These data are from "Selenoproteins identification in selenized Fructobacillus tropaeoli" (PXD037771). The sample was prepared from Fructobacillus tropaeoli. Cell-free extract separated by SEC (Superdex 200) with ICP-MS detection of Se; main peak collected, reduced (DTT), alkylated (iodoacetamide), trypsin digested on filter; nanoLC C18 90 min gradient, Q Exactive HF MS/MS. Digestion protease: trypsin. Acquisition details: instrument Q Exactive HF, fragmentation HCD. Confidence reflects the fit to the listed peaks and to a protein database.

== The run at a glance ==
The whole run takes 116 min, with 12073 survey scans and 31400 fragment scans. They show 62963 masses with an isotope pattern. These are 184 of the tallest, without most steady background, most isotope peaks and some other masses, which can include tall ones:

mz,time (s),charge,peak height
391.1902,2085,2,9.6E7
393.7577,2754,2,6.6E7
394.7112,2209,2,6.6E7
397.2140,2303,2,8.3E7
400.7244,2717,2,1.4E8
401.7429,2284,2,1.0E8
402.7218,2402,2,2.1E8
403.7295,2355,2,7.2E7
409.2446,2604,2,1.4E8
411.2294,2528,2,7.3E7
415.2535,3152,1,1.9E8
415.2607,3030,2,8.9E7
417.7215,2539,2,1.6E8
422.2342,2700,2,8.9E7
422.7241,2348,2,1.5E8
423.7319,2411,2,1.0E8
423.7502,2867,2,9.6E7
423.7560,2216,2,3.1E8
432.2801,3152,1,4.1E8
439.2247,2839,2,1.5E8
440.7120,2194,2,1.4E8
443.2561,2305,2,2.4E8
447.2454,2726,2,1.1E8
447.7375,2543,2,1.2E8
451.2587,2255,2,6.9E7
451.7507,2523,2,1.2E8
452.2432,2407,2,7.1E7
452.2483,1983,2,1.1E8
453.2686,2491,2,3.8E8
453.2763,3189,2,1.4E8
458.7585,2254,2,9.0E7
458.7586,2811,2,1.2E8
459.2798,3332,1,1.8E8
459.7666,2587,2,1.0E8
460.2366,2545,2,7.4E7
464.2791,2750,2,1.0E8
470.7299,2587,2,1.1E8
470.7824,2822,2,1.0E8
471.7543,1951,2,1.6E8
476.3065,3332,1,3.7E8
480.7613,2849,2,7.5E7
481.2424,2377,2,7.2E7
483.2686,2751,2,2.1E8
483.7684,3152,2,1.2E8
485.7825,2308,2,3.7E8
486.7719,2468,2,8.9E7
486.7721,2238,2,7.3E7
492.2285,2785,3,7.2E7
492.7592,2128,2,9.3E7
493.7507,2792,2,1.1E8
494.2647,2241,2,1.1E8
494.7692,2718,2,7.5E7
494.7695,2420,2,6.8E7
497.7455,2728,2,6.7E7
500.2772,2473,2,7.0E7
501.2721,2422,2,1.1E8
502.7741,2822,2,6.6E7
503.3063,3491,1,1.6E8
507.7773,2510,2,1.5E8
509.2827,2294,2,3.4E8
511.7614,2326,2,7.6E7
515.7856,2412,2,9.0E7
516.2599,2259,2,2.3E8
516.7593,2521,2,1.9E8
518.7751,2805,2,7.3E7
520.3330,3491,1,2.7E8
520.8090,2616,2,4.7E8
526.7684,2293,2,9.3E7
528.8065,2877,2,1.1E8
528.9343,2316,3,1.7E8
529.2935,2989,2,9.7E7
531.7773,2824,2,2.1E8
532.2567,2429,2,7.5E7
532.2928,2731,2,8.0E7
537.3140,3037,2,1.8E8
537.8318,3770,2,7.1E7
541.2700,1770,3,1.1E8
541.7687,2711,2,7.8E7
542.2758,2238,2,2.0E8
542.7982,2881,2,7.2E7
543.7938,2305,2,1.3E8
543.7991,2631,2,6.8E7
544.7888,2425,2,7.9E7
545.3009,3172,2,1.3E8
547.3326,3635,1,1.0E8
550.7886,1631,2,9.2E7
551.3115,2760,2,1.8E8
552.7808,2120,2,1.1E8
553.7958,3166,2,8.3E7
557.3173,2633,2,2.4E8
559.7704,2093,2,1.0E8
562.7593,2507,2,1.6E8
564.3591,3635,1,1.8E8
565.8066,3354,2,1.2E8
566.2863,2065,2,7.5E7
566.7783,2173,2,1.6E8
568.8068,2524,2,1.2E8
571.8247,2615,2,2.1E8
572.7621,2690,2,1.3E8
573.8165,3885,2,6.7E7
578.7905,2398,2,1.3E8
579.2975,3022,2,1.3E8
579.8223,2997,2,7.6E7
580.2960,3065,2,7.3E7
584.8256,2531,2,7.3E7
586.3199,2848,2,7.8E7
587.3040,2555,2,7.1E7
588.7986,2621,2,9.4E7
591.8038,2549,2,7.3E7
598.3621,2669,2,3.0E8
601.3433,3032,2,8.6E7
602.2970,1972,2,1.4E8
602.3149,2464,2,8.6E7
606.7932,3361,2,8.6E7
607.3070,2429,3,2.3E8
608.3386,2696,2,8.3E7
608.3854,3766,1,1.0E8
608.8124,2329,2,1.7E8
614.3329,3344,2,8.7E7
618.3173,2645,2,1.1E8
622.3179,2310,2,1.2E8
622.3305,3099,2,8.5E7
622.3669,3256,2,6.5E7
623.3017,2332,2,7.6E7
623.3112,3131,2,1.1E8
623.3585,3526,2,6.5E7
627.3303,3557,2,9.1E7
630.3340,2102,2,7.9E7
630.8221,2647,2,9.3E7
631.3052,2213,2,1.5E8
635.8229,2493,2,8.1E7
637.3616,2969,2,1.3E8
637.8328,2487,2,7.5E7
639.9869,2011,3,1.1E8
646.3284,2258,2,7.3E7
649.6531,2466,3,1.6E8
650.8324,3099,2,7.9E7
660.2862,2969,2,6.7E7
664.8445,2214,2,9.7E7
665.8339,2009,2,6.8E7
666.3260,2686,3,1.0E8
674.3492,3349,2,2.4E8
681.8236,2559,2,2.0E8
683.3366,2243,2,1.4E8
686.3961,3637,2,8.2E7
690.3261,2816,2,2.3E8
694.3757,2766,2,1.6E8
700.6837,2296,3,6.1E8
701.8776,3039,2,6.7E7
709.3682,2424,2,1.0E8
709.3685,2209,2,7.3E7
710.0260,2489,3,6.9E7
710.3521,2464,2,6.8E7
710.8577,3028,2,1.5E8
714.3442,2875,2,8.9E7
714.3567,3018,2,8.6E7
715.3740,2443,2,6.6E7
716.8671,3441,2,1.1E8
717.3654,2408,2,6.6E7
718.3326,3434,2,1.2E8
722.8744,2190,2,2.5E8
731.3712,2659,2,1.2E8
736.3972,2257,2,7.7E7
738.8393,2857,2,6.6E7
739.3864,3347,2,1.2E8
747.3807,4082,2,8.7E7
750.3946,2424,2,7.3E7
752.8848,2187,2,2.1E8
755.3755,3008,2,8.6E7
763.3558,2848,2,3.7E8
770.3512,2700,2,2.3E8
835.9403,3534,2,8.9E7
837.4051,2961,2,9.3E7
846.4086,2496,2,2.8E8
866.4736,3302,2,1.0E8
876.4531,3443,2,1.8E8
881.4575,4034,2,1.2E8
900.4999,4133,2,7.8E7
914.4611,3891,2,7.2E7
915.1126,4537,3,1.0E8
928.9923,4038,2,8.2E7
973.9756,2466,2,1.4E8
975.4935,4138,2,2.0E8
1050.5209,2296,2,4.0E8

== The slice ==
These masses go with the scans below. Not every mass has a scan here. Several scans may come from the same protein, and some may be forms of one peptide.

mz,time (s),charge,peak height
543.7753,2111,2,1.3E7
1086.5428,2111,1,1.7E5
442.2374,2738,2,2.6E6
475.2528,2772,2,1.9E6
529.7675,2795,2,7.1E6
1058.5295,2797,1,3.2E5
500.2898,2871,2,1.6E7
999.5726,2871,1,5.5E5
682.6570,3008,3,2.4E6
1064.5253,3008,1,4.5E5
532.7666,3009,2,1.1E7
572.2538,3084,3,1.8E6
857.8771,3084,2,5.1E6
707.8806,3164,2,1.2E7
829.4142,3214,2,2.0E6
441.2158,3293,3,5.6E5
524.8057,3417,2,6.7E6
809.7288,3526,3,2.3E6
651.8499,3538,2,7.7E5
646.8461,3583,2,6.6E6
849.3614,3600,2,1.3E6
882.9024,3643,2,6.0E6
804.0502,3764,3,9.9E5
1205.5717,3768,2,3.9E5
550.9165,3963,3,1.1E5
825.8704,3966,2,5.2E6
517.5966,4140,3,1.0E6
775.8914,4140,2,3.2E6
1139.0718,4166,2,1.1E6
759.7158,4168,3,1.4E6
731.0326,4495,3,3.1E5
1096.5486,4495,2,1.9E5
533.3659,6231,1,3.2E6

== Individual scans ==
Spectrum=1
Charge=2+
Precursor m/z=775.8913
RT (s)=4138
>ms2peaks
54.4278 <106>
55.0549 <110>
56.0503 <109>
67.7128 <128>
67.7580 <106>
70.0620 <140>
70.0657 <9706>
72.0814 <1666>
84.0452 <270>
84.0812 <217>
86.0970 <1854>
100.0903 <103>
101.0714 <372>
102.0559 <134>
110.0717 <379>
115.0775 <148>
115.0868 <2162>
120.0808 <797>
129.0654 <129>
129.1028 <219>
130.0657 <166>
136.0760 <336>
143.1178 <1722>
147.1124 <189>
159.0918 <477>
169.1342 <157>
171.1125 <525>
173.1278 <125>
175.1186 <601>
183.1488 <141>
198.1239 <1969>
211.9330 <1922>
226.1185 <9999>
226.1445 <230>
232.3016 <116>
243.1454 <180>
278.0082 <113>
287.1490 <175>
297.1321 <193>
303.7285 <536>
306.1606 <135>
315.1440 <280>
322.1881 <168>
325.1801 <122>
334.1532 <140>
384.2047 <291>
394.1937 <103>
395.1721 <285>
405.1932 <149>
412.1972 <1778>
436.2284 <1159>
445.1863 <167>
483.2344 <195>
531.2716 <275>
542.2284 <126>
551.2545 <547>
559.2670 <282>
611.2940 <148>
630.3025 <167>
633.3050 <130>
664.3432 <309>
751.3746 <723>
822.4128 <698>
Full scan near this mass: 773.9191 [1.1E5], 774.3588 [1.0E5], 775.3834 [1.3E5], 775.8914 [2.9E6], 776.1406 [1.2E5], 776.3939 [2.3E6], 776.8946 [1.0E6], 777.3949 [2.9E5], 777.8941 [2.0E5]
Candidate peptides: {"AVPQWFASIDNFR": "99%"}
Protein: Isoleucine--tRNA ligase (ileS, A0A3F3H804)
Annotated peaks: 70.0657 [immonium P], 72.0814 [immonium V], 84.0452 [immonium Q-NH3], 86.0970 [immonium L/I], 101.0714 [immonium Q], 120.0808 [immonium F], 143.1178 [a2], 159.0918 [immonium W], 171.1125 [b2], 175.1186 [y1], 198.1239 [internal PQ-CO], 226.1185 [internal PQ], 287.1490 [internal QW-CO], 306.1606 [internal WF-CO], 315.1440 [internal QW], 322.1881 [y2], 334.1532 [internal WF], 405.1932 [internal WFA], 412.1972 [internal PQW], 436.2284 [y3], 551.2545 [y4], 559.2670 [internal PQWF], 630.3025 [internal PQWFA], 633.3050 [y10-H2O++], 664.3432 [y5], 751.3746 [y6], 822.4128 [y7]

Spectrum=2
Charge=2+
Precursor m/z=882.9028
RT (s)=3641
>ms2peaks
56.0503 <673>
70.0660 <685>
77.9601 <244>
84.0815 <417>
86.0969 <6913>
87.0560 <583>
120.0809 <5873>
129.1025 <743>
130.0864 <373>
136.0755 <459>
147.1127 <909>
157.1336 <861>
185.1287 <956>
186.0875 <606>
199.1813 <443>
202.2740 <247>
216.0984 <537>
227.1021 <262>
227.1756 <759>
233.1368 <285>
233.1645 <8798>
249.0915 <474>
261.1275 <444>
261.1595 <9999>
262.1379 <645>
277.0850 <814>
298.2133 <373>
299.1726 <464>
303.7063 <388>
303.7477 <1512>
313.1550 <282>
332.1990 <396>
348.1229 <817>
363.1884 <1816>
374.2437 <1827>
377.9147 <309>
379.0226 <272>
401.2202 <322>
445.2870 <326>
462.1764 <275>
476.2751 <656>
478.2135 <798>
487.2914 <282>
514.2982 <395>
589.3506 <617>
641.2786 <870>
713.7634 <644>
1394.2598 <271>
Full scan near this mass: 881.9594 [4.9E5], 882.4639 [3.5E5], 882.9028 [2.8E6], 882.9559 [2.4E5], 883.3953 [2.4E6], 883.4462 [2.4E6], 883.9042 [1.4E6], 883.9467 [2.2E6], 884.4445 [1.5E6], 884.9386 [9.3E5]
Candidate peptides: {"FLLANTSDFDYDTDK": "99%"}
Protein: Isoleucine--tRNA ligase (ileS, A0A3F3H804)
Annotated peaks: 84.0815 [immonium K-NH3], 86.0969 [immonium L/I], 87.0560 [immonium N], 120.0809 [immonium F], 129.1025 [y1-H2O], 130.0864 [y1-NH3], 136.0755 [immonium Y], 147.1127 [y1], 157.1336 [internal LA-CO], 185.1287 [internal LA], 186.0875 [internal AN], 199.1813 [internal LL-CO], 216.0984 [internal NT], 227.1756 [internal LL], 233.1645 [a2], 261.1595 [b2], 262.1379 [y2], 298.2133 [internal LLA], 299.1726 [internal LAN], 363.1884 [y3], 374.2437 [b3], 478.2135 [y4], 641.2786 [y5]

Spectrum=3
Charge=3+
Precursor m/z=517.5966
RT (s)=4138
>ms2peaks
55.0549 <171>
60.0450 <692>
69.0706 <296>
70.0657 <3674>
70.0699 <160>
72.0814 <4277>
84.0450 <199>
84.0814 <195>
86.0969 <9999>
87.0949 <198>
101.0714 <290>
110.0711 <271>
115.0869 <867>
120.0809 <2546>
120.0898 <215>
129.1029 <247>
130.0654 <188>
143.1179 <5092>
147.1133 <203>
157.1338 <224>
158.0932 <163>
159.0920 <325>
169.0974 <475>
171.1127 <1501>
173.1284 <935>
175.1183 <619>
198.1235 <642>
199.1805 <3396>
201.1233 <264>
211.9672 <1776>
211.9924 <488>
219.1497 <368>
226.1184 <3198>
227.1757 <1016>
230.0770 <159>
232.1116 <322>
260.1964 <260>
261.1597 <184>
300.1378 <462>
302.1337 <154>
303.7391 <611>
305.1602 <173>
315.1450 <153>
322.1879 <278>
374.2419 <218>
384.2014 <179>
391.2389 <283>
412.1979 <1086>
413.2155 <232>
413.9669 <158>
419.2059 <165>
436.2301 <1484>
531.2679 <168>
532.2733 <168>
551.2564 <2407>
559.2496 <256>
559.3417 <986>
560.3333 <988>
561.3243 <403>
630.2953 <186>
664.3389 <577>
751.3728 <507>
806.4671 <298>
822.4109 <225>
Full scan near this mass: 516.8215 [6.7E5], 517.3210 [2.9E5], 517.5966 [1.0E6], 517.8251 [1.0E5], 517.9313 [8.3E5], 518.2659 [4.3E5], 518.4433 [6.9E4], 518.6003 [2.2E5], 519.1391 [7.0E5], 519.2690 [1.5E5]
Same neutral mass as scan 1, at another charge and at about the same time. The peaks in common include scan 1's b2, y1, y2, y3, y4, y5, y6 and y7.
Candidate peptides: {"AVPQWFASIDNFR": "99%"}
Protein: Isoleucine--tRNA ligase (ileS, A0A3F3H804)
Annotated peaks: 60.0450 [immonium S], 70.0657 [immonium P], 72.0814 [immonium V], 84.0450 [immonium Q-NH3], 86.0969 [immonium L/I], 101.0714 [immonium Q], 120.0809 [immonium F], 143.1179 [a2], 158.0932 [y1-NH3], 159.0920 [immonium W], 171.1127 [b2], 173.1284 [internal SI-CO], 175.1183 [y1], 198.1235 [internal PQ-CO], 201.1233 [internal SI], 226.1184 [internal PQ], 230.0770 [internal DN], 305.1602 [y2-NH3], 315.1450 [internal QW], 322.1879 [y2], 412.1979 [internal PQW], 419.2059 [y3-NH3], 436.2301 [y3], 551.2564 [y4], 664.3389 [y5], 751.3728 [y6], 822.4109 [y7]

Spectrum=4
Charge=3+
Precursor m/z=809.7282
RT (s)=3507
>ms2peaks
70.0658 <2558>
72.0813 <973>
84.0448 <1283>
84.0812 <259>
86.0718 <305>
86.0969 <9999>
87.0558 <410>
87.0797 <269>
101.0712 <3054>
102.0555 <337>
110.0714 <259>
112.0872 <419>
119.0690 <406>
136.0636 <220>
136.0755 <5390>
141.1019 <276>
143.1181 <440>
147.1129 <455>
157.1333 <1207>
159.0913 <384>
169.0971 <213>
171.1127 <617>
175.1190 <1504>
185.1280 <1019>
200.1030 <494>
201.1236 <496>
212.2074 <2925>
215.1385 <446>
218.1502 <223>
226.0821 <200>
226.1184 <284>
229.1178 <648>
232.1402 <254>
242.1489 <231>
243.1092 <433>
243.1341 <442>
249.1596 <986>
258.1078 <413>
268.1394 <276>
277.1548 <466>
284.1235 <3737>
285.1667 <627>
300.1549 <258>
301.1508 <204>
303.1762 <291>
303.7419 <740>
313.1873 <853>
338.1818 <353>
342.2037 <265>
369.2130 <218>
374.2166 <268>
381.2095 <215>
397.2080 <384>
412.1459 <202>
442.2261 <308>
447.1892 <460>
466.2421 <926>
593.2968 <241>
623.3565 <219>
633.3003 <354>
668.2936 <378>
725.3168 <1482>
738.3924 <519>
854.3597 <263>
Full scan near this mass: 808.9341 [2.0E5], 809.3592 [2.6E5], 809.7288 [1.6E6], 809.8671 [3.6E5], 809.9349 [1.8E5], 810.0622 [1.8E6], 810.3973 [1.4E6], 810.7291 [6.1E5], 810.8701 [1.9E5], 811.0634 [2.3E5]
Candidate peptides: {"QRPQLDYPADLYLEGSDQYR": "90%"}
Protein: Isoleucine--tRNA ligase (ileS, A0A3F3H804)
Annotated peaks: 70.0658 [immonium P], 84.0448 [immonium E-H2O], 86.0969 [immonium L/I], 101.0712 [a1], 102.0555 [immonium E], 112.0872 [immonium R-NH3], 136.0755 [immonium Y], 141.1019 [internal PA-CO], 169.0971 [internal PA], 175.1190 [y1], 201.1236 [internal LD-CO], 215.1385 [internal LE-CO], 226.1184 [internal PQ], 229.1178 [internal LD], 242.1489 [internal QL], 243.1341 [internal LE], 249.1596 [internal LY-CO], 268.1394 [b2-NH3], 277.1548 [internal LY], 284.1235 [internal PAD], 285.1667 [b2], 300.1549 [internal ADL], 303.1762 [b5-H2O++], 338.1818 [y2], 397.2080 [internal PADL], 442.2261 [b7-H2O++], 447.1892 [internal DYPA], 466.2421 [y3], 623.3565 [b5], 668.2936 [y5], 725.3168 [y6], 738.3924 [b6], 854.3597 [y7]

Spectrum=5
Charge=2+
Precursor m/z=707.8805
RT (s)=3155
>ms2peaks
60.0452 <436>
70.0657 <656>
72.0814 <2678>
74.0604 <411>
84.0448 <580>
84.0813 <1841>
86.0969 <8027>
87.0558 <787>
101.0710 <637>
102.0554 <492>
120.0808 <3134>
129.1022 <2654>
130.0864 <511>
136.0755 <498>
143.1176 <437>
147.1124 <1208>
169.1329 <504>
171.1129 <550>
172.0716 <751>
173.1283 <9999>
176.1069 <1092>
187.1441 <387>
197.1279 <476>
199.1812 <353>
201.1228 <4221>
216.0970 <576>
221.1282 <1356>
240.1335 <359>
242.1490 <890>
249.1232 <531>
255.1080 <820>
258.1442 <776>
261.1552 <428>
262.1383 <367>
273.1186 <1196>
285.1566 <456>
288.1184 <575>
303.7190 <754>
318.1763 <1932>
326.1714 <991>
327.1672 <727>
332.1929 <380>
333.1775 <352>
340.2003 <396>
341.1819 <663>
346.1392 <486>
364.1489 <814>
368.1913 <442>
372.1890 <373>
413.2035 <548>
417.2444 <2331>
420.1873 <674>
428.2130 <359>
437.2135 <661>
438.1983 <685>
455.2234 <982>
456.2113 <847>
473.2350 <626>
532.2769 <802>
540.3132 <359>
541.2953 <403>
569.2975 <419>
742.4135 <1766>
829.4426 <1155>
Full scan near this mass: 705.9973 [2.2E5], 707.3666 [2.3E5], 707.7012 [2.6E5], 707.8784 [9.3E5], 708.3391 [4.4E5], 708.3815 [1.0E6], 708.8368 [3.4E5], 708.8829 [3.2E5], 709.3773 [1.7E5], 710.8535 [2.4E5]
Candidate peptides: {"SLGNTISPLDVGNK": "99%"}
Protein: Isoleucine--tRNA ligase (ileS, A0A3F3H804)
Annotated peaks: 60.0452 [a1], 70.0657 [immonium P], 72.0814 [immonium V], 74.0604 [immonium T], 84.0813 [immonium K-NH3], 86.0969 [immonium L/I], 87.0558 [immonium N], 129.1022 [y1-H2O], 130.0864 [y1-NH3], 143.1176 [internal LG-CO], 147.1124 [y1], 171.1129 [internal LG], 172.0716 [internal GN], 173.1283 [a2], 201.1228 [b2], 216.0970 [internal NT], 240.1335 [b3-H2O], 255.1080 [internal GNT-H2O], 258.1442 [b3], 261.1552 [y2], 273.1186 [internal GNT], 285.1566 [internal LGN], 318.1763 [y3], 326.1714 [internal PLD], 372.1890 [b4], 413.2035 [internal SPLD], 417.2444 [y4], 455.2234 [b5-H2O], 456.2113 [b5-NH3], 473.2350 [b5], 532.2769 [y5], 569.2975 [b6-NH3], 742.4135 [y7], 829.4426 [y8]

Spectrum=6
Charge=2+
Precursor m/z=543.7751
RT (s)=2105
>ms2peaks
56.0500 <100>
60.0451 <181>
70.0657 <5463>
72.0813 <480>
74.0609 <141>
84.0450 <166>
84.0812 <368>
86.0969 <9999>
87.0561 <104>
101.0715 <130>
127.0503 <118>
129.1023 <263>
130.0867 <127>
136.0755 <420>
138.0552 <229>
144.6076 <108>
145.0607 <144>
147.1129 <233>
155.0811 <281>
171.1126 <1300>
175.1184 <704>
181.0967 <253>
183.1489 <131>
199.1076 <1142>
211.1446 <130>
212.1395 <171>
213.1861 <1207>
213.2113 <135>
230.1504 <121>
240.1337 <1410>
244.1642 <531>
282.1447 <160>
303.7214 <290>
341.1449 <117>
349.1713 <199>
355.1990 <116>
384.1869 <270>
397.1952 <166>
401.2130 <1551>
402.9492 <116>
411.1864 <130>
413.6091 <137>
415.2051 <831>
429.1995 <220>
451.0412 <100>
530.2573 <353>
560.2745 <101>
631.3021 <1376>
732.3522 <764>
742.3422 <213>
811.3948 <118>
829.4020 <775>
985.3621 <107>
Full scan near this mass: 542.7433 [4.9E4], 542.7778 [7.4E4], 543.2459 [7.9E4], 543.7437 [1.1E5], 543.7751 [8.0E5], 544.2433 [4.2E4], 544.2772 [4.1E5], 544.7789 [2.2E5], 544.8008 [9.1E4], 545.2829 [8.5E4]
Candidate peptides: {"GSLPTTEPER": "99%"}
Protein: Isoleucine--tRNA ligase (ileS, A0A3F3H804)
Annotated peaks: 60.0451 [immonium S], 70.0657 [immonium P], 74.0609 [immonium T], 84.0450 [immonium E-H2O], 86.0969 [immonium L/I], 127.0503 [b2-H2O], 145.0607 [b2], 171.1126 [internal PT-CO], 175.1184 [y1], 181.0967 [internal PT-H2O], 183.1489 [internal LP-CO], 199.1076 [internal PT], 211.1446 [internal LP], 230.1504 [a3], 240.1337 [b3-H2O], 355.1990 [b4], 384.1869 [y3-NH3], 401.2130 [y3], 415.2051 [y7++], 429.1995 [internal PTTE], 530.2573 [y4], 631.3021 [y5], 732.3522 [y6], 811.3948 [y7-H2O], 829.4020 [y7]

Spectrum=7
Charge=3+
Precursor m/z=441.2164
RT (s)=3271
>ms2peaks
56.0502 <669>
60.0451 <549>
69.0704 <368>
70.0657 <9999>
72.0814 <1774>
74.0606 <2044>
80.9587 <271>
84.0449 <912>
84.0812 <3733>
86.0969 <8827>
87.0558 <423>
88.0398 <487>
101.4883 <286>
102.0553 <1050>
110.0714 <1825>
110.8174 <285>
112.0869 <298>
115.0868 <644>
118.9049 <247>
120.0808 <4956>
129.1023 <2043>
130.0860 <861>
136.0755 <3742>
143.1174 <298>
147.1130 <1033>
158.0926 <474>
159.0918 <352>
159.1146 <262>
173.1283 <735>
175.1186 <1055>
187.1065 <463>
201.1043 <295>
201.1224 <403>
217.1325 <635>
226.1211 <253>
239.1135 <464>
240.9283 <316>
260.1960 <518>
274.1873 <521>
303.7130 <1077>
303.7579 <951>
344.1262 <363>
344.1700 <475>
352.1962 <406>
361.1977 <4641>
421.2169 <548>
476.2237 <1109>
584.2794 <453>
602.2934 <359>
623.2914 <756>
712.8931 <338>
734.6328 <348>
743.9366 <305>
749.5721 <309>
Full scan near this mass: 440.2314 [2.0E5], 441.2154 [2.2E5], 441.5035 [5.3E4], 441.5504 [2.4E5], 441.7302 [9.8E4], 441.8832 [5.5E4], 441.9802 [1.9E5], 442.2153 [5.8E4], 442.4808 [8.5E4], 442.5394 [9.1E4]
Candidate peptides: {"ITHSYPFDWR": "99%"}
Protein: Isoleucine--tRNA ligase (ileS, A0A3F3H804)
Annotated peaks: 60.0451 [immonium S], 70.0657 [immonium P], 74.0606 [immonium T], 86.0969 [immonium L/I], 88.0398 [immonium D], 110.0714 [immonium H], 112.0869 [immonium R-NH3], 120.0808 [immonium F], 136.0755 [immonium Y], 158.0926 [y1-NH3], 159.0918 [immonium W], 175.1186 [y1], 239.1135 [internal TH], 344.1700 [y2-NH3], 352.1962 [b3], 361.1977 [y2], 421.2169 [b4-H2O], 476.2237 [y3], 584.2794 [b5-H2O], 602.2934 [b5], 623.2914 [y4]

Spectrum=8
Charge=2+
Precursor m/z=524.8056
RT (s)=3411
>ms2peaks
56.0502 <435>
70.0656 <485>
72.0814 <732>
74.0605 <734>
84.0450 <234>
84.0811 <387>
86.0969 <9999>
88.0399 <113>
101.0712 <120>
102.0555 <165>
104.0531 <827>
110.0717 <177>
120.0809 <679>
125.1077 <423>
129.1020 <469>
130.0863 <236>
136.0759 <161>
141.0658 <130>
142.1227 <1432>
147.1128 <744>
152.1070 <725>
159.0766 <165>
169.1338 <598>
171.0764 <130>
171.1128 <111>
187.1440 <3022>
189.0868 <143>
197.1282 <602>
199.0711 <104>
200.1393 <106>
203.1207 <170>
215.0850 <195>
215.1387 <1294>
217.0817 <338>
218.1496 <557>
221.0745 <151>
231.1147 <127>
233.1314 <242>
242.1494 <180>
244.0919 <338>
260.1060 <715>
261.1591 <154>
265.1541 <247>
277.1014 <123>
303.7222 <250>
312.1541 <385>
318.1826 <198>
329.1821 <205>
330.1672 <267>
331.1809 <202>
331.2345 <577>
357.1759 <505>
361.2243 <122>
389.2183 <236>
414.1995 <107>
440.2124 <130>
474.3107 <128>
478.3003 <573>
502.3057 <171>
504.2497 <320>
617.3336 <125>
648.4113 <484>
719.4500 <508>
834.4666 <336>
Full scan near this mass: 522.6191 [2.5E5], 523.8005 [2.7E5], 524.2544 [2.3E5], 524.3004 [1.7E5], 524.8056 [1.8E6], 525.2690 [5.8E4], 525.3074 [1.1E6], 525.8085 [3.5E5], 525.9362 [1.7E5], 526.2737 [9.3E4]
Candidate peptides: {"LTDAGLFLAK": "99%"}
Protein: Isoleucine--tRNA ligase (ileS, A0A3F3H804)
Annotated peaks: 74.0605 [immonium T], 84.0811 [immonium K-NH3], 86.0969 [immonium L/I], 88.0399 [immonium D], 120.0809 [immonium F], 129.1020 [y1-H2O], 130.0863 [y1-NH3], 147.1128 [y1], 171.1128 [internal GL], 187.1440 [a2], 189.0868 [internal TD-CO], 197.1282 [b2-H2O], 199.0711 [internal TD-H2O], 200.1393 [y2-H2O], 215.1387 [b2], 217.0817 [internal TD], 218.1496 [y2], 242.1494 [internal AGL], 244.0919 [internal DAG], 261.1591 [internal LF], 312.1541 [b3-H2O], 318.1826 [internal GLF], 330.1672 [b3], 331.2345 [y3], 357.1759 [internal DAGL], 389.2183 [internal AGLF], 440.2124 [b5-H2O], 478.3003 [y4], 648.4113 [y6], 719.4500 [y7], 834.4666 [y8]

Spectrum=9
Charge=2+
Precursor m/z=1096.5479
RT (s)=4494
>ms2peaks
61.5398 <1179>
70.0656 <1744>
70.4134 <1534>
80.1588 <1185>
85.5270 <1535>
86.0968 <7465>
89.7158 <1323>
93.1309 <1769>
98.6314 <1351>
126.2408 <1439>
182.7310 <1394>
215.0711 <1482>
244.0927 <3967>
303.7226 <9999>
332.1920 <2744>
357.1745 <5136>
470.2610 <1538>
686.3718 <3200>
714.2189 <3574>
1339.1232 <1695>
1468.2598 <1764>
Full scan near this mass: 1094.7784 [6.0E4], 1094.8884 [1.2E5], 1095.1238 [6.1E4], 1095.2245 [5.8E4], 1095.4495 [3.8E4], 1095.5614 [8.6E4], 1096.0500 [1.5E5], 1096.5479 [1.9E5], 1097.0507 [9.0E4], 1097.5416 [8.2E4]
Candidate peptides: {"QDILDQIDGVNFFPAWGQK isolated at M+1": "85%", "other": "15%"}
Protein: Isoleucine--tRNA ligase (ileS, A0A3F3H804)
Annotated peaks: 70.0656 [immonium P], 86.0968 [immonium L/I], 244.0927 [b2], 332.1920 [y3], 357.1745 [b3], 470.2610 [b4], 686.3718 [y6]

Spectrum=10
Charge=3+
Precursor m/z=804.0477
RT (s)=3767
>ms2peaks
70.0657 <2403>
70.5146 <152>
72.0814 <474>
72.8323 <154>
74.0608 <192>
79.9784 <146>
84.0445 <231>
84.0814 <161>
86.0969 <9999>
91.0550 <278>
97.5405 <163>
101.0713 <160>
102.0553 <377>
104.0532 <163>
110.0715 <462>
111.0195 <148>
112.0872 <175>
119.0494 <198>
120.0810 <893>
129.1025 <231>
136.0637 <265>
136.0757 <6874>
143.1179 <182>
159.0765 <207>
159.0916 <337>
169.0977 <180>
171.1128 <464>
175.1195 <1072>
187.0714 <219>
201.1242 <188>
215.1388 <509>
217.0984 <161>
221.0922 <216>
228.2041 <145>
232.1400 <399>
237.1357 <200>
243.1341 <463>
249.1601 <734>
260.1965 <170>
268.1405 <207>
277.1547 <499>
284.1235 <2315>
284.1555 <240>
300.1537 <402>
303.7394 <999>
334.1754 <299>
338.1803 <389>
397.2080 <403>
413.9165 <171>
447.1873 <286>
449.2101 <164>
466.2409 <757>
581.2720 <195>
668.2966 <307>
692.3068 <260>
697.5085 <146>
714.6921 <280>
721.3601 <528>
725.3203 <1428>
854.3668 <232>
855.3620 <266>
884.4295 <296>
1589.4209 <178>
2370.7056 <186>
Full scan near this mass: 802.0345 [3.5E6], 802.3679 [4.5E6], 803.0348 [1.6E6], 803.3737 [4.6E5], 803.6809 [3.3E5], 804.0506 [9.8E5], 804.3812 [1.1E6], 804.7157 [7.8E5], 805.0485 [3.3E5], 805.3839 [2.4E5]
Relative to scan 4, this peptide measures about 17.04 Da lighter. Recurring here: scan 4's y1, y2, y3, y5, y6 and y7. Shifted by that mass: that scan's b6 to 721.3601.
Candidate peptides: {"[-17.0265]-QRPQLDYPADLYLEGSDQYR": "99%"}
Protein: Isoleucine--tRNA ligase (ileS, A0A3F3H804)
Annotated peaks: 70.0657 [immonium P], 84.0445 [a1], 86.0969 [immonium L/I], 101.0713 [immonium Q], 102.0553 [immonium E], 112.0872 [immonium R-NH3], 136.0757 [immonium Y], 159.0765 [internal AD-CO], 169.0977 [internal PA], 175.1195 [y1], 187.0714 [internal AD], 215.1388 [internal LE-CO], 243.1341 [internal LE], 249.1601 [internal LY-CO], 268.1405 [b2], 277.1547 [internal LY], 284.1235 [internal PAD], 300.1537 [internal ADL], 338.1803 [y2], 397.2080 [internal PADL], 447.1873 [internal DYPA], 449.2101 [y3-NH3], 466.2409 [y3], 581.2720 [y4], 668.2966 [y5], 721.3601 [b6], 725.3203 [y6], 854.3668 [y7], 884.4295 [b7]

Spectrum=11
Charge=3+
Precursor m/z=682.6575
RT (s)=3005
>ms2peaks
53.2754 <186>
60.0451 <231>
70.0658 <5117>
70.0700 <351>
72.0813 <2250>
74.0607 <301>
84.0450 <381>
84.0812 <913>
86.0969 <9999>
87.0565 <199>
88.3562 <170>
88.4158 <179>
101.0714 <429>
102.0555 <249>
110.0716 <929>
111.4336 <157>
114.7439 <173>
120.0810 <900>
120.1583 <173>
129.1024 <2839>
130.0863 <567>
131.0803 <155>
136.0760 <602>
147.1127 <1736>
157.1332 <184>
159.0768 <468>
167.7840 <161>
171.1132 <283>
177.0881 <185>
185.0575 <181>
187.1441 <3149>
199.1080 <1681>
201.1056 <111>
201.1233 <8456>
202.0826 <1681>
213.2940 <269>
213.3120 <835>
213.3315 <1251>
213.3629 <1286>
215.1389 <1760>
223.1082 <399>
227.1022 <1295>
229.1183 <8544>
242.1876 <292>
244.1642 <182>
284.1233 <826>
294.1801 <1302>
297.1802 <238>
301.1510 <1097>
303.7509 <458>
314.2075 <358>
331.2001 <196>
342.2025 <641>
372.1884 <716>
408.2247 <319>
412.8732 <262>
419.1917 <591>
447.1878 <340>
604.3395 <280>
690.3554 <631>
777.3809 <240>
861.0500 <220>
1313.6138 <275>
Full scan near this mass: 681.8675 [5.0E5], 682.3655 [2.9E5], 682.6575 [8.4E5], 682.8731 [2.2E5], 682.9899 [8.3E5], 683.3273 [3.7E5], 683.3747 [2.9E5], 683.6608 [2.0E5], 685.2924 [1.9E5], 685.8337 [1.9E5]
Candidate peptides: {"DLLPEGYTNEHSPNGQFK": "90%"}
Protein: Isoleucine--tRNA ligase (ileS, A0A3F3H804)
Annotated peaks: 60.0451 [immonium S], 70.0658 [immonium P], 74.0607 [y1++], 84.0450 [immonium E-H2O], 84.0812 [immonium K-NH3], 86.0969 [immonium L/I], 87.0565 [immonium N], 101.0714 [immonium Q], 102.0555 [immonium E], 110.0716 [immonium H], 120.0810 [immonium F], 129.1024 [y1-H2O], 130.0863 [y1-NH3], 136.0760 [immonium Y], 147.1127 [y1], 199.1080 [internal PE-CO], 201.1233 [a2], 227.1022 [internal PE], 229.1183 [b2], 284.1233 [internal PEG], 294.1801 [y2], 314.2075 [a3], 342.2025 [b3], 447.1878 [internal PEGY], 690.3554 [y6], 777.3809 [y7]

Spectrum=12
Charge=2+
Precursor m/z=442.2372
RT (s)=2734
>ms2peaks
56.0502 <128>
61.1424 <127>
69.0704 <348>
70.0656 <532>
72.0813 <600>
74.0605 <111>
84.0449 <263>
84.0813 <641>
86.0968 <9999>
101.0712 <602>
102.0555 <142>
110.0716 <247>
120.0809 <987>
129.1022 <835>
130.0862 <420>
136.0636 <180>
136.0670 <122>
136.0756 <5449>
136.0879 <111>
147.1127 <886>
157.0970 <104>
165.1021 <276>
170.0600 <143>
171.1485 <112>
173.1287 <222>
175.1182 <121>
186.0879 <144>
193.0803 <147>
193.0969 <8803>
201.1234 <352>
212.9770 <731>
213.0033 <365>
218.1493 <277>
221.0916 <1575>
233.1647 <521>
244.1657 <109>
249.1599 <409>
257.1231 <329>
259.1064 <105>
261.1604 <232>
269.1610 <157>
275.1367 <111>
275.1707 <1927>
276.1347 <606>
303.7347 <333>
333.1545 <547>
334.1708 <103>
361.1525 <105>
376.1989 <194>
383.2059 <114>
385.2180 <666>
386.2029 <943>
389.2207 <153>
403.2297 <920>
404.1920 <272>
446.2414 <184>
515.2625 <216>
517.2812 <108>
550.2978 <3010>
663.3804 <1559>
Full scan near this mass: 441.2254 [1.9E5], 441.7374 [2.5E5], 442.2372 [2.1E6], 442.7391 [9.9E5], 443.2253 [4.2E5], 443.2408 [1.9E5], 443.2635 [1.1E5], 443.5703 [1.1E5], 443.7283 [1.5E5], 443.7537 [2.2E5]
Candidate peptides: {"GYIFQGAK": "99%"}
Protein: Isoleucine--tRNA ligase (ileS, A0A3F3H804)
Annotated peaks: 84.0449 [immonium Q-NH3], 84.0813 [immonium K-NH3], 86.0968 [immonium L/I], 101.0712 [immonium Q], 120.0809 [immonium F], 129.1022 [y1-H2O], 130.0862 [y1-NH3], 136.0756 [immonium Y], 147.1127 [y1], 186.0879 [internal QG], 193.0969 [a2], 201.1234 [y2-NH3], 218.1493 [y2], 221.0916 [b2], 233.1647 [internal IF-CO], 257.1231 [internal QGA], 261.1604 [internal IF], 275.1707 [y3], 276.1347 [internal FQ], 333.1545 [internal FQG], 385.2180 [y4-H2O], 386.2029 [y4-NH3], 389.2207 [internal IFQ], 403.2297 [y4], 404.1920 [internal FQGA], 446.2414 [internal IFQG], 550.2978 [y5], 663.3804 [y6]

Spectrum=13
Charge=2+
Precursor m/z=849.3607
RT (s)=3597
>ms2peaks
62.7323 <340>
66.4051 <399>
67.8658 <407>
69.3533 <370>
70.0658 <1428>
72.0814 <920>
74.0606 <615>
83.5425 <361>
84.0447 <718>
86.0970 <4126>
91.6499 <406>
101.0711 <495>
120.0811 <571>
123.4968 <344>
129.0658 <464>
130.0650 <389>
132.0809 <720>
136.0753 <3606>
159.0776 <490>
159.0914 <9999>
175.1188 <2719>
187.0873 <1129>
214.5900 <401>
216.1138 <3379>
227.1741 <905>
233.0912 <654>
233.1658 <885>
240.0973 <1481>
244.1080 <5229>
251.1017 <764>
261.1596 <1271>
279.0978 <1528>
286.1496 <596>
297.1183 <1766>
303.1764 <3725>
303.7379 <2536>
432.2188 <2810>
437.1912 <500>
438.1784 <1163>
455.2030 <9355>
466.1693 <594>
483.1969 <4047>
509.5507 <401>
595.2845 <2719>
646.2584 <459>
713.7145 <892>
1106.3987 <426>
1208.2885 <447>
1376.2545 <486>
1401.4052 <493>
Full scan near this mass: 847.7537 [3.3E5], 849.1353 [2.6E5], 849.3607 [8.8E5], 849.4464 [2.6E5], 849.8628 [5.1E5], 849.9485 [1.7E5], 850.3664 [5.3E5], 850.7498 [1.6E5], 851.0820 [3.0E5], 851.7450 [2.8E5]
Candidate peptides: {"[-17.0265]-QQGWYDDNLYEQR": "99%"}
Protein: Isoleucine--tRNA ligase (ileS, A0A3F3H804)
Annotated peaks: 84.0447 [a1], 86.0970 [immonium L/I], 101.0711 [immonium Q], 136.0753 [immonium Y], 159.0914 [immonium W], 175.1188 [y1], 216.1138 [internal GW-CO], 240.0973 [b2], 244.1080 [internal GW], 251.1017 [internal YD-CO], 279.0978 [internal YD], 286.1496 [y2-NH3], 297.1183 [b3], 303.1764 [y2], 432.2188 [y3], 455.2030 [a4], 466.1693 [b4-NH3], 483.1969 [b4], 595.2845 [y4], 646.2584 [b5]

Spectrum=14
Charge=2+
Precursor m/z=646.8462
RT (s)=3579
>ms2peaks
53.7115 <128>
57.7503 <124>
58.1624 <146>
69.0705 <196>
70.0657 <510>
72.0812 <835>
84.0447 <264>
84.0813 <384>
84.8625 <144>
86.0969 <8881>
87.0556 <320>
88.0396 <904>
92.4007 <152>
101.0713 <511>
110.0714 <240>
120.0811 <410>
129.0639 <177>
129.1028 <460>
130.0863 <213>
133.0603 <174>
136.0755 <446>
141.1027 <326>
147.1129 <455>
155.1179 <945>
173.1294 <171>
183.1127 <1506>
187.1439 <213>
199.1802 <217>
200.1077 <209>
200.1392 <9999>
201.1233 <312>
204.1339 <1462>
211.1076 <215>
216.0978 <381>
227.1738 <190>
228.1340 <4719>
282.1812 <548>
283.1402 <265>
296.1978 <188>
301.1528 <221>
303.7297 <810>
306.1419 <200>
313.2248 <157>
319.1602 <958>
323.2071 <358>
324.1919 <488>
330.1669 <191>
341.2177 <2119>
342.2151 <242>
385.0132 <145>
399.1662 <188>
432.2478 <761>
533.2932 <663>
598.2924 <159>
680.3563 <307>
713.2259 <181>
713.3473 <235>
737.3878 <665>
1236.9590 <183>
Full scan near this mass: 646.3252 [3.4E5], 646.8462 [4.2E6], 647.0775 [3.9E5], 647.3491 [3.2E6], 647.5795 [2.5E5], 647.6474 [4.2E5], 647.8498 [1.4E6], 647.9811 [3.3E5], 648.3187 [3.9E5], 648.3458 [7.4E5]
Candidate peptides: {"NLLSQGFTLDGK": "99%"}
Protein: Isoleucine--tRNA ligase (ileS, A0A3F3H804)
Annotated peaks: 84.0447 [immonium Q-NH3], 84.0813 [immonium K-NH3], 86.0969 [immonium L/I], 87.0556 [a1], 88.0396 [immonium D], 101.0713 [immonium Q], 120.0811 [immonium F], 129.1028 [y1-H2O], 130.0863 [y1-NH3], 147.1129 [y1], 173.1294 [internal LS-CO], 183.1127 [internal LS-H2O], 199.1802 [internal LL-CO], 200.1392 [a2], 201.1233 [internal LS], 204.1339 [y2], 211.1076 [b2-NH3], 216.0978 [internal SQ], 227.1738 [internal LL], 228.1340 [b2], 301.1528 [y3-H2O], 306.1419 [internal GFT], 313.2248 [a3], 319.1602 [y3], 323.2071 [b3-H2O], 324.1919 [b3-NH3], 330.1669 [internal TLD], 341.2177 [b3], 432.2478 [y4], 533.2932 [y5], 680.3563 [y6], 737.3878 [y7]

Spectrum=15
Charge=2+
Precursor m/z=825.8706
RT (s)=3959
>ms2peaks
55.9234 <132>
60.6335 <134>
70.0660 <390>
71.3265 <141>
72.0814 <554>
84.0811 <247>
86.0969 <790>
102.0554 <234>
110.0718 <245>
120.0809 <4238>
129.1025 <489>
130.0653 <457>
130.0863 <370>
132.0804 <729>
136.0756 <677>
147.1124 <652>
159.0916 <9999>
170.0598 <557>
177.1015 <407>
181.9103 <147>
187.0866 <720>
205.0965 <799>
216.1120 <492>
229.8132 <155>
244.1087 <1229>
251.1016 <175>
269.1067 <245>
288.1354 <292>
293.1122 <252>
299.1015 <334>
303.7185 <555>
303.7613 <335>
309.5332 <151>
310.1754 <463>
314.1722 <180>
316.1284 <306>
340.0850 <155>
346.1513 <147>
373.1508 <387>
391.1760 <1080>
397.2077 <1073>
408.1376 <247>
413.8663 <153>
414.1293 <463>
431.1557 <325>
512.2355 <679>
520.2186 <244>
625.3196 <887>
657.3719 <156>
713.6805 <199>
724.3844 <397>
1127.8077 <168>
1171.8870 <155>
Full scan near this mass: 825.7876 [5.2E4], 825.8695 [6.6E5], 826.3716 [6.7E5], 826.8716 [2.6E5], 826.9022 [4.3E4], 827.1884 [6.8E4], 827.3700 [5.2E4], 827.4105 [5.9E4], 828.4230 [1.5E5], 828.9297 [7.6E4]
Candidate peptides: {"FGWEN[+0.9840]YEVLDSYK": "90%"}
Protein: Isoleucine--tRNA ligase (ileS, A0A3F3H804)
Annotated peaks: 72.0814 [immonium V], 84.0811 [immonium K-NH3], 86.0969 [immonium L/I], 102.0554 [immonium E], 120.0809 [immonium F], 129.1025 [y1-H2O], 130.0863 [y1-NH3], 136.0756 [immonium Y], 147.1124 [y1], 159.0916 [immonium W], 177.1015 [a2], 187.0866 [b2-H2O], 205.0965 [b2], 216.1120 [internal GW-CO], 244.1087 [internal GW], 251.1016 [internal SY], 288.1354 [internal WE-CO], 293.1122 [internal YE], 310.1754 [y2], 316.1284 [internal WE], 373.1508 [internal GWE], 391.1760 [b3], 397.2077 [y3], 408.1376 [internal EN[+0.9840]Y], 431.1557 [internal WEN[+0.9840]], 512.2355 [y4], 520.2186 [b4], 625.3196 [y5], 724.3844 [y6]

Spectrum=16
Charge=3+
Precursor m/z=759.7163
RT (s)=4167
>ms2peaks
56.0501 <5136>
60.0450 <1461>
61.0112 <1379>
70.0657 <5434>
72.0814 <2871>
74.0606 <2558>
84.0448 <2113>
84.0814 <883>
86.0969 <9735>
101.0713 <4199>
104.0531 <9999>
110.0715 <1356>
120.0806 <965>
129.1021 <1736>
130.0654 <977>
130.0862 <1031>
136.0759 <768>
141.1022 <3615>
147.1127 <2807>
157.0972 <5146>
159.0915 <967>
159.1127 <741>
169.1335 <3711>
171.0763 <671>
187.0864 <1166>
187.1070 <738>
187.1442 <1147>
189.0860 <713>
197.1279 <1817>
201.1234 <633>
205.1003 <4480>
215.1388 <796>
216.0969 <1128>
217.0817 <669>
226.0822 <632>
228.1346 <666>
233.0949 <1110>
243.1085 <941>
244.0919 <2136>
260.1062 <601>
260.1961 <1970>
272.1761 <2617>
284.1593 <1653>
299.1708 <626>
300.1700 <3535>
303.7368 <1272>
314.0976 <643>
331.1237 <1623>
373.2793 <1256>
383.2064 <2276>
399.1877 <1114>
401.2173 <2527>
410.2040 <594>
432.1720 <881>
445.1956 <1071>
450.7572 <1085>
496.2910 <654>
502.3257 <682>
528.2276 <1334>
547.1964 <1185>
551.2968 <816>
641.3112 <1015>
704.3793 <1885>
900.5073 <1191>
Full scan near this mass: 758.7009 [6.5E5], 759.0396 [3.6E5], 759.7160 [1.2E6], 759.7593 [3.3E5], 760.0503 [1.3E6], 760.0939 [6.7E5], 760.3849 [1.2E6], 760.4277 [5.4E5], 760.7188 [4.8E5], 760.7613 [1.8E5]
Candidate peptides: {"LWTISVDTSQDMPVSDEILK": "90%"}
Protein: Isoleucine--tRNA ligase (ileS, A0A3F3H804)
Annotated peaks: 60.0450 [immonium S], 70.0657 [immonium P], 72.0814 [immonium V], 74.0606 [y1++], 84.0448 [immonium E-H2O], 84.0814 [immonium K-NH3], 86.0969 [immonium L/I], 101.0713 [immonium Q], 104.0531 [immonium M], 129.1021 [y1-H2O], 130.0862 [y1-NH3], 147.1127 [y1], 159.0915 [immonium W], 159.1127 [internal SV-CO], 169.1335 [internal PV-CO], 171.0763 [internal TS-H2O], 187.1070 [internal SV], 187.1442 [y3++], 189.0860 [internal TS], 197.1279 [internal PV], 201.1234 [internal IS], 215.1388 [internal TI], 216.0969 [internal SQ], 217.0817 [internal DT], 244.0919 [internal QD], 260.1961 [y2], 272.1761 [a2], 284.1593 [internal PVS], 300.1700 [b2], 331.1237 [internal SQD], 373.2793 [y3], 383.2064 [b3-H2O], 399.1877 [internal PVSD], 401.2173 [b3], 432.1720 [internal DTSQ], 445.1956 [internal SDEI], 450.7572 [y8++], 496.2910 [b4-H2O], 502.3257 [y4], 528.2276 [internal PVSDE], 641.3112 [internal PVSDEI], 704.3793 [y6], 900.5073 [y8]

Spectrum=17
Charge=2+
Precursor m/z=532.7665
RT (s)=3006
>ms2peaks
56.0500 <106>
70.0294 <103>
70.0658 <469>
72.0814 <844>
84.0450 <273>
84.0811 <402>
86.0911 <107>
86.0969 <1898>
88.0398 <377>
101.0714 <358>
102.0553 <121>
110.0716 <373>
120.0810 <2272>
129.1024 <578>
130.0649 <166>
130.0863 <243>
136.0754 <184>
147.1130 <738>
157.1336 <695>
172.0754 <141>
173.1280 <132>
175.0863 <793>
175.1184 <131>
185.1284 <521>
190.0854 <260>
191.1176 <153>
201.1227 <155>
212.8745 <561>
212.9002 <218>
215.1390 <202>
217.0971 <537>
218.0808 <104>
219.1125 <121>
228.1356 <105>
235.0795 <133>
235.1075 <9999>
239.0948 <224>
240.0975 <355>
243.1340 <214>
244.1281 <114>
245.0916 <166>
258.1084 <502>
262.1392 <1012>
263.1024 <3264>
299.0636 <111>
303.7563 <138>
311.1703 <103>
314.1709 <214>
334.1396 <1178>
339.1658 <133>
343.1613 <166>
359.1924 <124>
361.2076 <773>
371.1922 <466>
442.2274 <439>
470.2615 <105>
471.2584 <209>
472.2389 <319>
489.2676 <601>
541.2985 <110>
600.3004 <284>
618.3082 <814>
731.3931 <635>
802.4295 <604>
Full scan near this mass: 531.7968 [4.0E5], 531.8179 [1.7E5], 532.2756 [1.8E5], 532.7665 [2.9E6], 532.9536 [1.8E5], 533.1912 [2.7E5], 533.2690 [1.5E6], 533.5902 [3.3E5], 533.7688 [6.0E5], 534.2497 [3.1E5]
Candidate peptides: {"DFALEQVDK": "99%"}
Protein: Isoleucine--tRNA ligase (ileS, A0A3F3H804)
Annotated peaks: 72.0814 [immonium V], 84.0450 [immonium E-H2O], 84.0811 [immonium K-NH3], 86.0969 [immonium L/I], 88.0398 [a1], 101.0714 [immonium Q], 102.0553 [immonium E], 120.0810 [immonium F], 129.1024 [y1-H2O], 130.0863 [y1-NH3], 147.1130 [y1], 157.1336 [internal AL-CO], 185.1284 [internal AL], 191.1176 [internal FA-CO], 215.1390 [internal LE-CO], 219.1125 [internal FA], 228.1356 [internal QV], 235.1075 [a2], 240.0975 [internal EQ-H2O], 243.1340 [internal LE], 244.1281 [y2-H2O], 245.0916 [b2-H2O], 258.1084 [internal EQ], 262.1392 [y2], 263.1024 [b2], 314.1709 [internal ALE], 334.1396 [b3], 343.1613 [internal QVD], 361.2076 [y3], 371.1922 [internal LEQ], 442.2274 [internal ALEQ], 470.2615 [internal LEQV], 471.2584 [y4-H2O], 472.2389 [y4-NH3], 489.2676 [y4], 600.3004 [y5-H2O], 618.3082 [y5], 731.3931 [y6], 802.4295 [y7]

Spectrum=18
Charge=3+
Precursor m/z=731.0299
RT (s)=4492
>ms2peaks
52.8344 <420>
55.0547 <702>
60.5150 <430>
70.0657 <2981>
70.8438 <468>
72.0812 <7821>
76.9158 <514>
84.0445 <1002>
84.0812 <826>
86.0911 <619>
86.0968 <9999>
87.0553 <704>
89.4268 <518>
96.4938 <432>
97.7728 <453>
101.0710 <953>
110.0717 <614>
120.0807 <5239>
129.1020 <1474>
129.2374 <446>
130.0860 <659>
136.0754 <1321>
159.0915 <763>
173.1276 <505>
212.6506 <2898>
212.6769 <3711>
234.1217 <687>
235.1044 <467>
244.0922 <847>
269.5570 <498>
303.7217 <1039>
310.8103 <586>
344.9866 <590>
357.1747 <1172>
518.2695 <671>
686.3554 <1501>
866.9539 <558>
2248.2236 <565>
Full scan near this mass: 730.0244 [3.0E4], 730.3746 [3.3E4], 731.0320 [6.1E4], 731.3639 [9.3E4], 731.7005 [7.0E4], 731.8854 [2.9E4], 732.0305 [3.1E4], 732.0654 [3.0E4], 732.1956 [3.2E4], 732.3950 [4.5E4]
Candidate peptides: {"QDILDQIDGVNFFPAWGQK": "60%", "other": "40%"}
Protein: Isoleucine--tRNA ligase (ileS, A0A3F3H804), if the peptide is right
Annotated peaks: 70.0657 [immonium P], 72.0812 [immonium V], 84.0445 [immonium Q-NH3], 84.0812 [immonium K-NH3], 86.0968 [immonium L/I], 87.0553 [immonium N], 101.0710 [a1], 120.0807 [immonium F], 129.1020 [y1-H2O], 130.0860 [y1-NH3], 159.0915 [immonium W], 244.0922 [b2], 357.1747 [b3], 518.2695 [y4], 686.3554 [y6]

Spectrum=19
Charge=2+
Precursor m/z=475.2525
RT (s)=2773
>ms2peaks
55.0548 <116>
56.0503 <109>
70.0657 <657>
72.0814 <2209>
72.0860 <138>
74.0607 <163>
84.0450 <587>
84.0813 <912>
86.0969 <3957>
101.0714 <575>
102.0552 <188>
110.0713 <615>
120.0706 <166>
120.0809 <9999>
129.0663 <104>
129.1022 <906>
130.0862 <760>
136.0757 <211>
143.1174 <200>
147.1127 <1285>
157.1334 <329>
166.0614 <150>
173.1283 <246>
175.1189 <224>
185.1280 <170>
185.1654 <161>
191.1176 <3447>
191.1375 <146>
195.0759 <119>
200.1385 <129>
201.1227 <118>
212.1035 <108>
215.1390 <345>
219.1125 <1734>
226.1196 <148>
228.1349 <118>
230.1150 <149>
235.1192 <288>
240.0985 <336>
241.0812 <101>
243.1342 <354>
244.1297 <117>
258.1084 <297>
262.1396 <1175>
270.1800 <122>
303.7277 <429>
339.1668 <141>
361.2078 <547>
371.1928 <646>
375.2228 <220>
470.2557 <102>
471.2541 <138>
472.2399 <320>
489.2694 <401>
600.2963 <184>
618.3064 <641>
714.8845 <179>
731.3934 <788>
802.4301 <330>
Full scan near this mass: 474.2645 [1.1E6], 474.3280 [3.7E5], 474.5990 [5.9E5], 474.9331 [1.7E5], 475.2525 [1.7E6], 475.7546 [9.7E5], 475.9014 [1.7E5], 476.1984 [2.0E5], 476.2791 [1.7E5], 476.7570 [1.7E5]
Relative to scan 17, this peptide measures about 115.03 Da lighter. Recurring here: scan 17's y1, y2, y3, y4, y5, y6 and y7. Moved by the same mass: scan 17's b3 to 219.1125 (b2 here).
Candidate peptides: {"FALEQVDK": "99%"}
Protein: Isoleucine--tRNA ligase (ileS, A0A3F3H804)
Annotated peaks: 72.0814 [immonium V], 84.0450 [immonium E-H2O], 84.0813 [immonium K-NH3], 86.0969 [immonium L/I], 101.0714 [immonium Q], 102.0552 [immonium E], 120.0809 [immonium F], 129.1022 [y1-H2O], 130.0862 [y1-NH3], 147.1127 [y1], 157.1334 [internal AL-CO], 185.1280 [internal AL], 191.1176 [a2], 200.1385 [internal QV-CO], 215.1390 [internal LE-CO], 219.1125 [b2], 228.1349 [internal QV], 230.1150 [internal EQ-CO], 240.0985 [internal EQ-H2O], 243.1342 [internal LE], 244.1297 [y2-H2O], 258.1084 [internal EQ], 262.1396 [y2], 361.2078 [y3], 371.1928 [internal LEQ], 471.2541 [y4-H2O], 472.2399 [y4-NH3], 489.2694 [y4], 600.2963 [y5-H2O], 618.3064 [y5], 731.3934 [y6], 802.4301 [y7]

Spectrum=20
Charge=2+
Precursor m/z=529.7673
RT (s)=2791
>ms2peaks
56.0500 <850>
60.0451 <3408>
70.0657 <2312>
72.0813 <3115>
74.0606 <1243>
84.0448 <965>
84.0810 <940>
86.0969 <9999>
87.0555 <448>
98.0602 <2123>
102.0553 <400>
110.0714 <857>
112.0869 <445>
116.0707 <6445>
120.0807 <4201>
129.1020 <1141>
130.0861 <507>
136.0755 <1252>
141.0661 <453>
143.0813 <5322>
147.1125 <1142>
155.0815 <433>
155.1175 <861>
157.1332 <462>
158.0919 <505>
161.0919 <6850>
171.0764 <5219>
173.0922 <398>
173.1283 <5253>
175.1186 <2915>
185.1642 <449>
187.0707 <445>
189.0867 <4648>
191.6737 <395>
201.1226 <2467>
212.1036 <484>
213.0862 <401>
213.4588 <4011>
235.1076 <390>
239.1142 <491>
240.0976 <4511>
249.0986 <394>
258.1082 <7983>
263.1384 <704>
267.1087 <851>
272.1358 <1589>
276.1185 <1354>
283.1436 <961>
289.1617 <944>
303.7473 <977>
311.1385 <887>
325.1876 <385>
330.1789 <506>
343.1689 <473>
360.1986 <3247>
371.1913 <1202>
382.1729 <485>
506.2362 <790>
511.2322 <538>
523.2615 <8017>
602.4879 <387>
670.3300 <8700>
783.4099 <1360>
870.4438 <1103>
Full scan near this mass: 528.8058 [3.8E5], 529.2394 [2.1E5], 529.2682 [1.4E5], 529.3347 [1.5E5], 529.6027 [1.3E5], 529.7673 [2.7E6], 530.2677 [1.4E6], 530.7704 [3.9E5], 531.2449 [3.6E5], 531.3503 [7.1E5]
Candidate peptides: {"STSLFYANR": "99%"}
Protein: Isoleucine--tRNA ligase (ileS, A0A3F3H804)
Annotated peaks: 60.0451 [a1], 74.0606 [immonium T], 86.0969 [immonium L/I], 87.0555 [immonium N], 112.0869 [immonium R-NH3], 120.0807 [immonium F], 136.0755 [immonium Y], 158.0919 [y1-NH3], 161.0919 [a2], 171.0764 [b2-H2O], 173.1283 [internal SL-CO], 175.1186 [y1], 189.0867 [b2], 201.1226 [internal SL], 235.1076 [internal YA], 258.1082 [b3-H2O], 272.1358 [y2-NH3], 276.1185 [b3], 283.1436 [internal FY-CO], 289.1617 [y2], 311.1385 [internal FY], 343.1689 [y3-NH3], 360.1986 [y3], 371.1913 [b4-H2O], 382.1729 [internal FYA], 506.2362 [y4-NH3], 523.2615 [y4], 670.3300 [y5], 783.4099 [y6], 870.4438 [y7]

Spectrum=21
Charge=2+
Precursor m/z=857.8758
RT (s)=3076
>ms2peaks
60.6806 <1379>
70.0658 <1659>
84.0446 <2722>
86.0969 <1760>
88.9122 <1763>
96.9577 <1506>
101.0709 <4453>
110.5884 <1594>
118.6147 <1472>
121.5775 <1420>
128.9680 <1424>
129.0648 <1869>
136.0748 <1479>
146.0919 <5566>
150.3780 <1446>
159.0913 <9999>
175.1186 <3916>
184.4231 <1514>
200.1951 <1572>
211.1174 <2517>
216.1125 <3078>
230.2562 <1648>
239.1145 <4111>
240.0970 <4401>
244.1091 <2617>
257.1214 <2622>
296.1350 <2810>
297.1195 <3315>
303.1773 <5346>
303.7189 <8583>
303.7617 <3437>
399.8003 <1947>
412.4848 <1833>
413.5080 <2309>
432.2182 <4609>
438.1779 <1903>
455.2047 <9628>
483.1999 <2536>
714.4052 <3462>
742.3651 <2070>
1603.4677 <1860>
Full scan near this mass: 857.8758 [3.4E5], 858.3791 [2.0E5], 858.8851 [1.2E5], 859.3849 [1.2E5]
Compared with scan 13, this peptide measures about 17.03 Da heavier. Recurring here: that scan's y1, y2 and y3. Shifted by that mass: scan 13's b2 to 257.1214.
Candidate peptides: {"QQGWYDDNLYEQR": "90%"}
Protein: Isoleucine--tRNA ligase (ileS, A0A3F3H804)
Annotated peaks: 84.0446 [immonium E-H2O], 86.0969 [immonium L/I], 101.0709 [a1], 136.0748 [immonium Y], 159.0913 [immonium W], 175.1186 [y1], 216.1125 [internal GW-CO], 239.1145 [b2-H2O], 240.0970 [b2-NH3], 244.1091 [internal GW], 257.1214 [b2], 296.1350 [b3-H2O], 297.1195 [b3-NH3], 303.1773 [y2], 432.2182 [y3], 483.1999 [b4-NH3]

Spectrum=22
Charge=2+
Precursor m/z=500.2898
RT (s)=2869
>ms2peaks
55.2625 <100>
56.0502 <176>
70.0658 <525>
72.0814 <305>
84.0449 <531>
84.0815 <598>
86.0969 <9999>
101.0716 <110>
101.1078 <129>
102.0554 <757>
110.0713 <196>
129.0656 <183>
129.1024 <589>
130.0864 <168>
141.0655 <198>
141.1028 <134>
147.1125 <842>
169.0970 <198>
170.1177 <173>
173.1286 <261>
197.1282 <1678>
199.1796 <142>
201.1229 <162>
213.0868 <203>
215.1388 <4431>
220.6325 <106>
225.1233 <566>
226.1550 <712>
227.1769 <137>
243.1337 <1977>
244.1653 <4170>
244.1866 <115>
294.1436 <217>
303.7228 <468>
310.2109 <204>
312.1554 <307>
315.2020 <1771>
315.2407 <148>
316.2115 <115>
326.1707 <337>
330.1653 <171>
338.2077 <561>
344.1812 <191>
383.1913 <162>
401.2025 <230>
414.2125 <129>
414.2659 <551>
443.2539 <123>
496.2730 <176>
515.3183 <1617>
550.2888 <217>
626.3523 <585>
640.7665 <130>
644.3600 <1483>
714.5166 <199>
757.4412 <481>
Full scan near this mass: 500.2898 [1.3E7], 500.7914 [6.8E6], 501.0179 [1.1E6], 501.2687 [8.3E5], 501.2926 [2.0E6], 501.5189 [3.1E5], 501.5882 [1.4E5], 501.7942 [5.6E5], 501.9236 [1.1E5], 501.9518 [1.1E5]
Candidate peptides: {"ELLETVAPK": "99%"}
Protein: Isoleucine--tRNA ligase (ileS, A0A3F3H804)
Annotated peaks: 70.0658 [immonium P], 72.0814 [immonium V], 84.0449 [immonium E-H2O], 84.0815 [immonium K-NH3], 86.0969 [immonium L/I], 101.1078 [immonium K], 102.0554 [a1], 129.1024 [y1-H2O], 130.0864 [y1-NH3], 141.1028 [internal AP-CO], 147.1125 [y1], 169.0970 [internal AP], 173.1286 [internal TV-CO], 199.1796 [internal LL-CO], 201.1229 [internal TV], 215.1388 [a2], 225.1233 [b2-H2O], 226.1550 [y2-H2O], 227.1769 [internal LL], 243.1337 [b2], 244.1653 [y2], 312.1554 [internal ETV-H2O], 315.2020 [y3], 326.1707 [internal LET-H2O], 330.1653 [internal ETV], 338.2077 [b3-H2O], 344.1812 [internal LET], 401.2025 [internal ETVA], 414.2659 [y4], 515.3183 [y5], 626.3523 [y6-H2O], 644.3600 [y6], 757.4412 [y7]

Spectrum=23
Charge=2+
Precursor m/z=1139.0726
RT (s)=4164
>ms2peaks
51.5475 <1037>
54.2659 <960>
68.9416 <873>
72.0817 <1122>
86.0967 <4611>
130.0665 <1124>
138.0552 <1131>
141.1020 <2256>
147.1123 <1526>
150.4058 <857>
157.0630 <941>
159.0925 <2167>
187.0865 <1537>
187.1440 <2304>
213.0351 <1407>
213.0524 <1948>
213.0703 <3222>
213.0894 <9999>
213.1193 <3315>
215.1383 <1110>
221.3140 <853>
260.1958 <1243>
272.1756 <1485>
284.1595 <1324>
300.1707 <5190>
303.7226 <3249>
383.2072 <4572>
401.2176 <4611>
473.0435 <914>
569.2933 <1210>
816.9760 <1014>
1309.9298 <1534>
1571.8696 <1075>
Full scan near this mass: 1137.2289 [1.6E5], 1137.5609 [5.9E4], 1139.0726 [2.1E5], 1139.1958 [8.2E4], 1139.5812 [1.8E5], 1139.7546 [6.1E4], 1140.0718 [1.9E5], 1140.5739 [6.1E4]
Same neutral mass as scan 16, at another charge and at about the same time. Recurring here: scan 16's b2, b3, y1 and y2.
Candidate peptides: {"LWTISVDTSQDMPVSDEILK": "60%", "other": "40%"}
Protein: Isoleucine--tRNA ligase (ileS, A0A3F3H804), if the peptide is right
Annotated peaks: 72.0817 [immonium V], 86.0967 [immonium L/I], 147.1123 [y1], 159.0925 [immonium W], 260.1958 [y2], 272.1756 [a2], 284.1595 [internal PVS], 300.1707 [b2], 383.2072 [b3-H2O], 401.2176 [b3]

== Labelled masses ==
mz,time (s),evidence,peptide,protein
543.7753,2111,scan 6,GSLPTTEPER,ileS
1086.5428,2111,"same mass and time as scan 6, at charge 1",GSLPTTEPER,ileS
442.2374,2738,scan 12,GYIFQGAK,ileS
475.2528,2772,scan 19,FALEQVDK,ileS
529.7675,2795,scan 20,STSLFYANR,ileS
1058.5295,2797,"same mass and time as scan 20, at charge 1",STSLFYANR,ileS
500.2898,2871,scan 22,ELLETVAPK,ileS
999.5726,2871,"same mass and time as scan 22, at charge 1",ELLETVAPK,ileS
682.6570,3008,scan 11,DLLPEGYTNEHSPNGQFK,ileS
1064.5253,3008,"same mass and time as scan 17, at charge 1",DFALEQVDK,ileS
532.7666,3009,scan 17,DFALEQVDK,ileS
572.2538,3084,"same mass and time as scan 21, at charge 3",QQGWYDDNLYEQR,ileS
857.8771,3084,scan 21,QQGWYDDNLYEQR,ileS
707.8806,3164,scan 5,SLGNTISPLDVGNK,ileS
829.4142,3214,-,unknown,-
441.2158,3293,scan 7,ITHSYPFDWR,ileS
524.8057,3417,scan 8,LTDAGLFLAK,ileS
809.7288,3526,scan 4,QRPQLDYPADLYLEGSDQYR,ileS
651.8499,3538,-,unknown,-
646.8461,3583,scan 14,NLLSQGFTLDGK,ileS
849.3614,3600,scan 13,[-17.0265]-QQGWYDDNLYEQR,ileS
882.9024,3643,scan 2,FLLANTSDFDYDTDK,ileS
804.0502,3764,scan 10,[-17.0265]-QRPQLDYPADLYLEGSDQYR,ileS
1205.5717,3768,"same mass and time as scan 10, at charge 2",[-17.0265]-QRPQLDYPADLYLEGSDQYR,ileS
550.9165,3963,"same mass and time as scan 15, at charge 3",FGWEN[+0.9840]YEVLDSYK,ileS
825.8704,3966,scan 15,FGWEN[+0.9840]YEVLDSYK,ileS
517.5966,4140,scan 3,AVPQWFASIDNFR,ileS
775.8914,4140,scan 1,AVPQWFASIDNFR,ileS
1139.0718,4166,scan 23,LWTISVDTSQDMPVSDEILK (uncertain),"ileS, if the peptide is right"
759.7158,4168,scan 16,LWTISVDTSQDMPVSDEILK,ileS
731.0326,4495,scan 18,QDILDQIDGVNFFPAWGQK (uncertain),"ileS, if the peptide is right"
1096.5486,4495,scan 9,QDILDQIDGVNFFPAWGQK isolated at M+1,ileS
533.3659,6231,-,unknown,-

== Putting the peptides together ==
- Scans 1, 2, 3, 4, 5, 6, 7, 8, 9, 10, 11, 12, 13, 14, 15, 16, 17, 19, 20, 21 and 22: 18 peptides of Isoleucine--tRNA ligase (ileS, A0A3F3H804). These scans cover residues 18-40, 126-134, 174-181, 205-213, 268-289, 380-389, 392-401, 410-441, 504-521, 543-562, 583-594, 601-614, 622-641 and 656-670 of its 932 residues. Scans 18 and 23 may belong here too.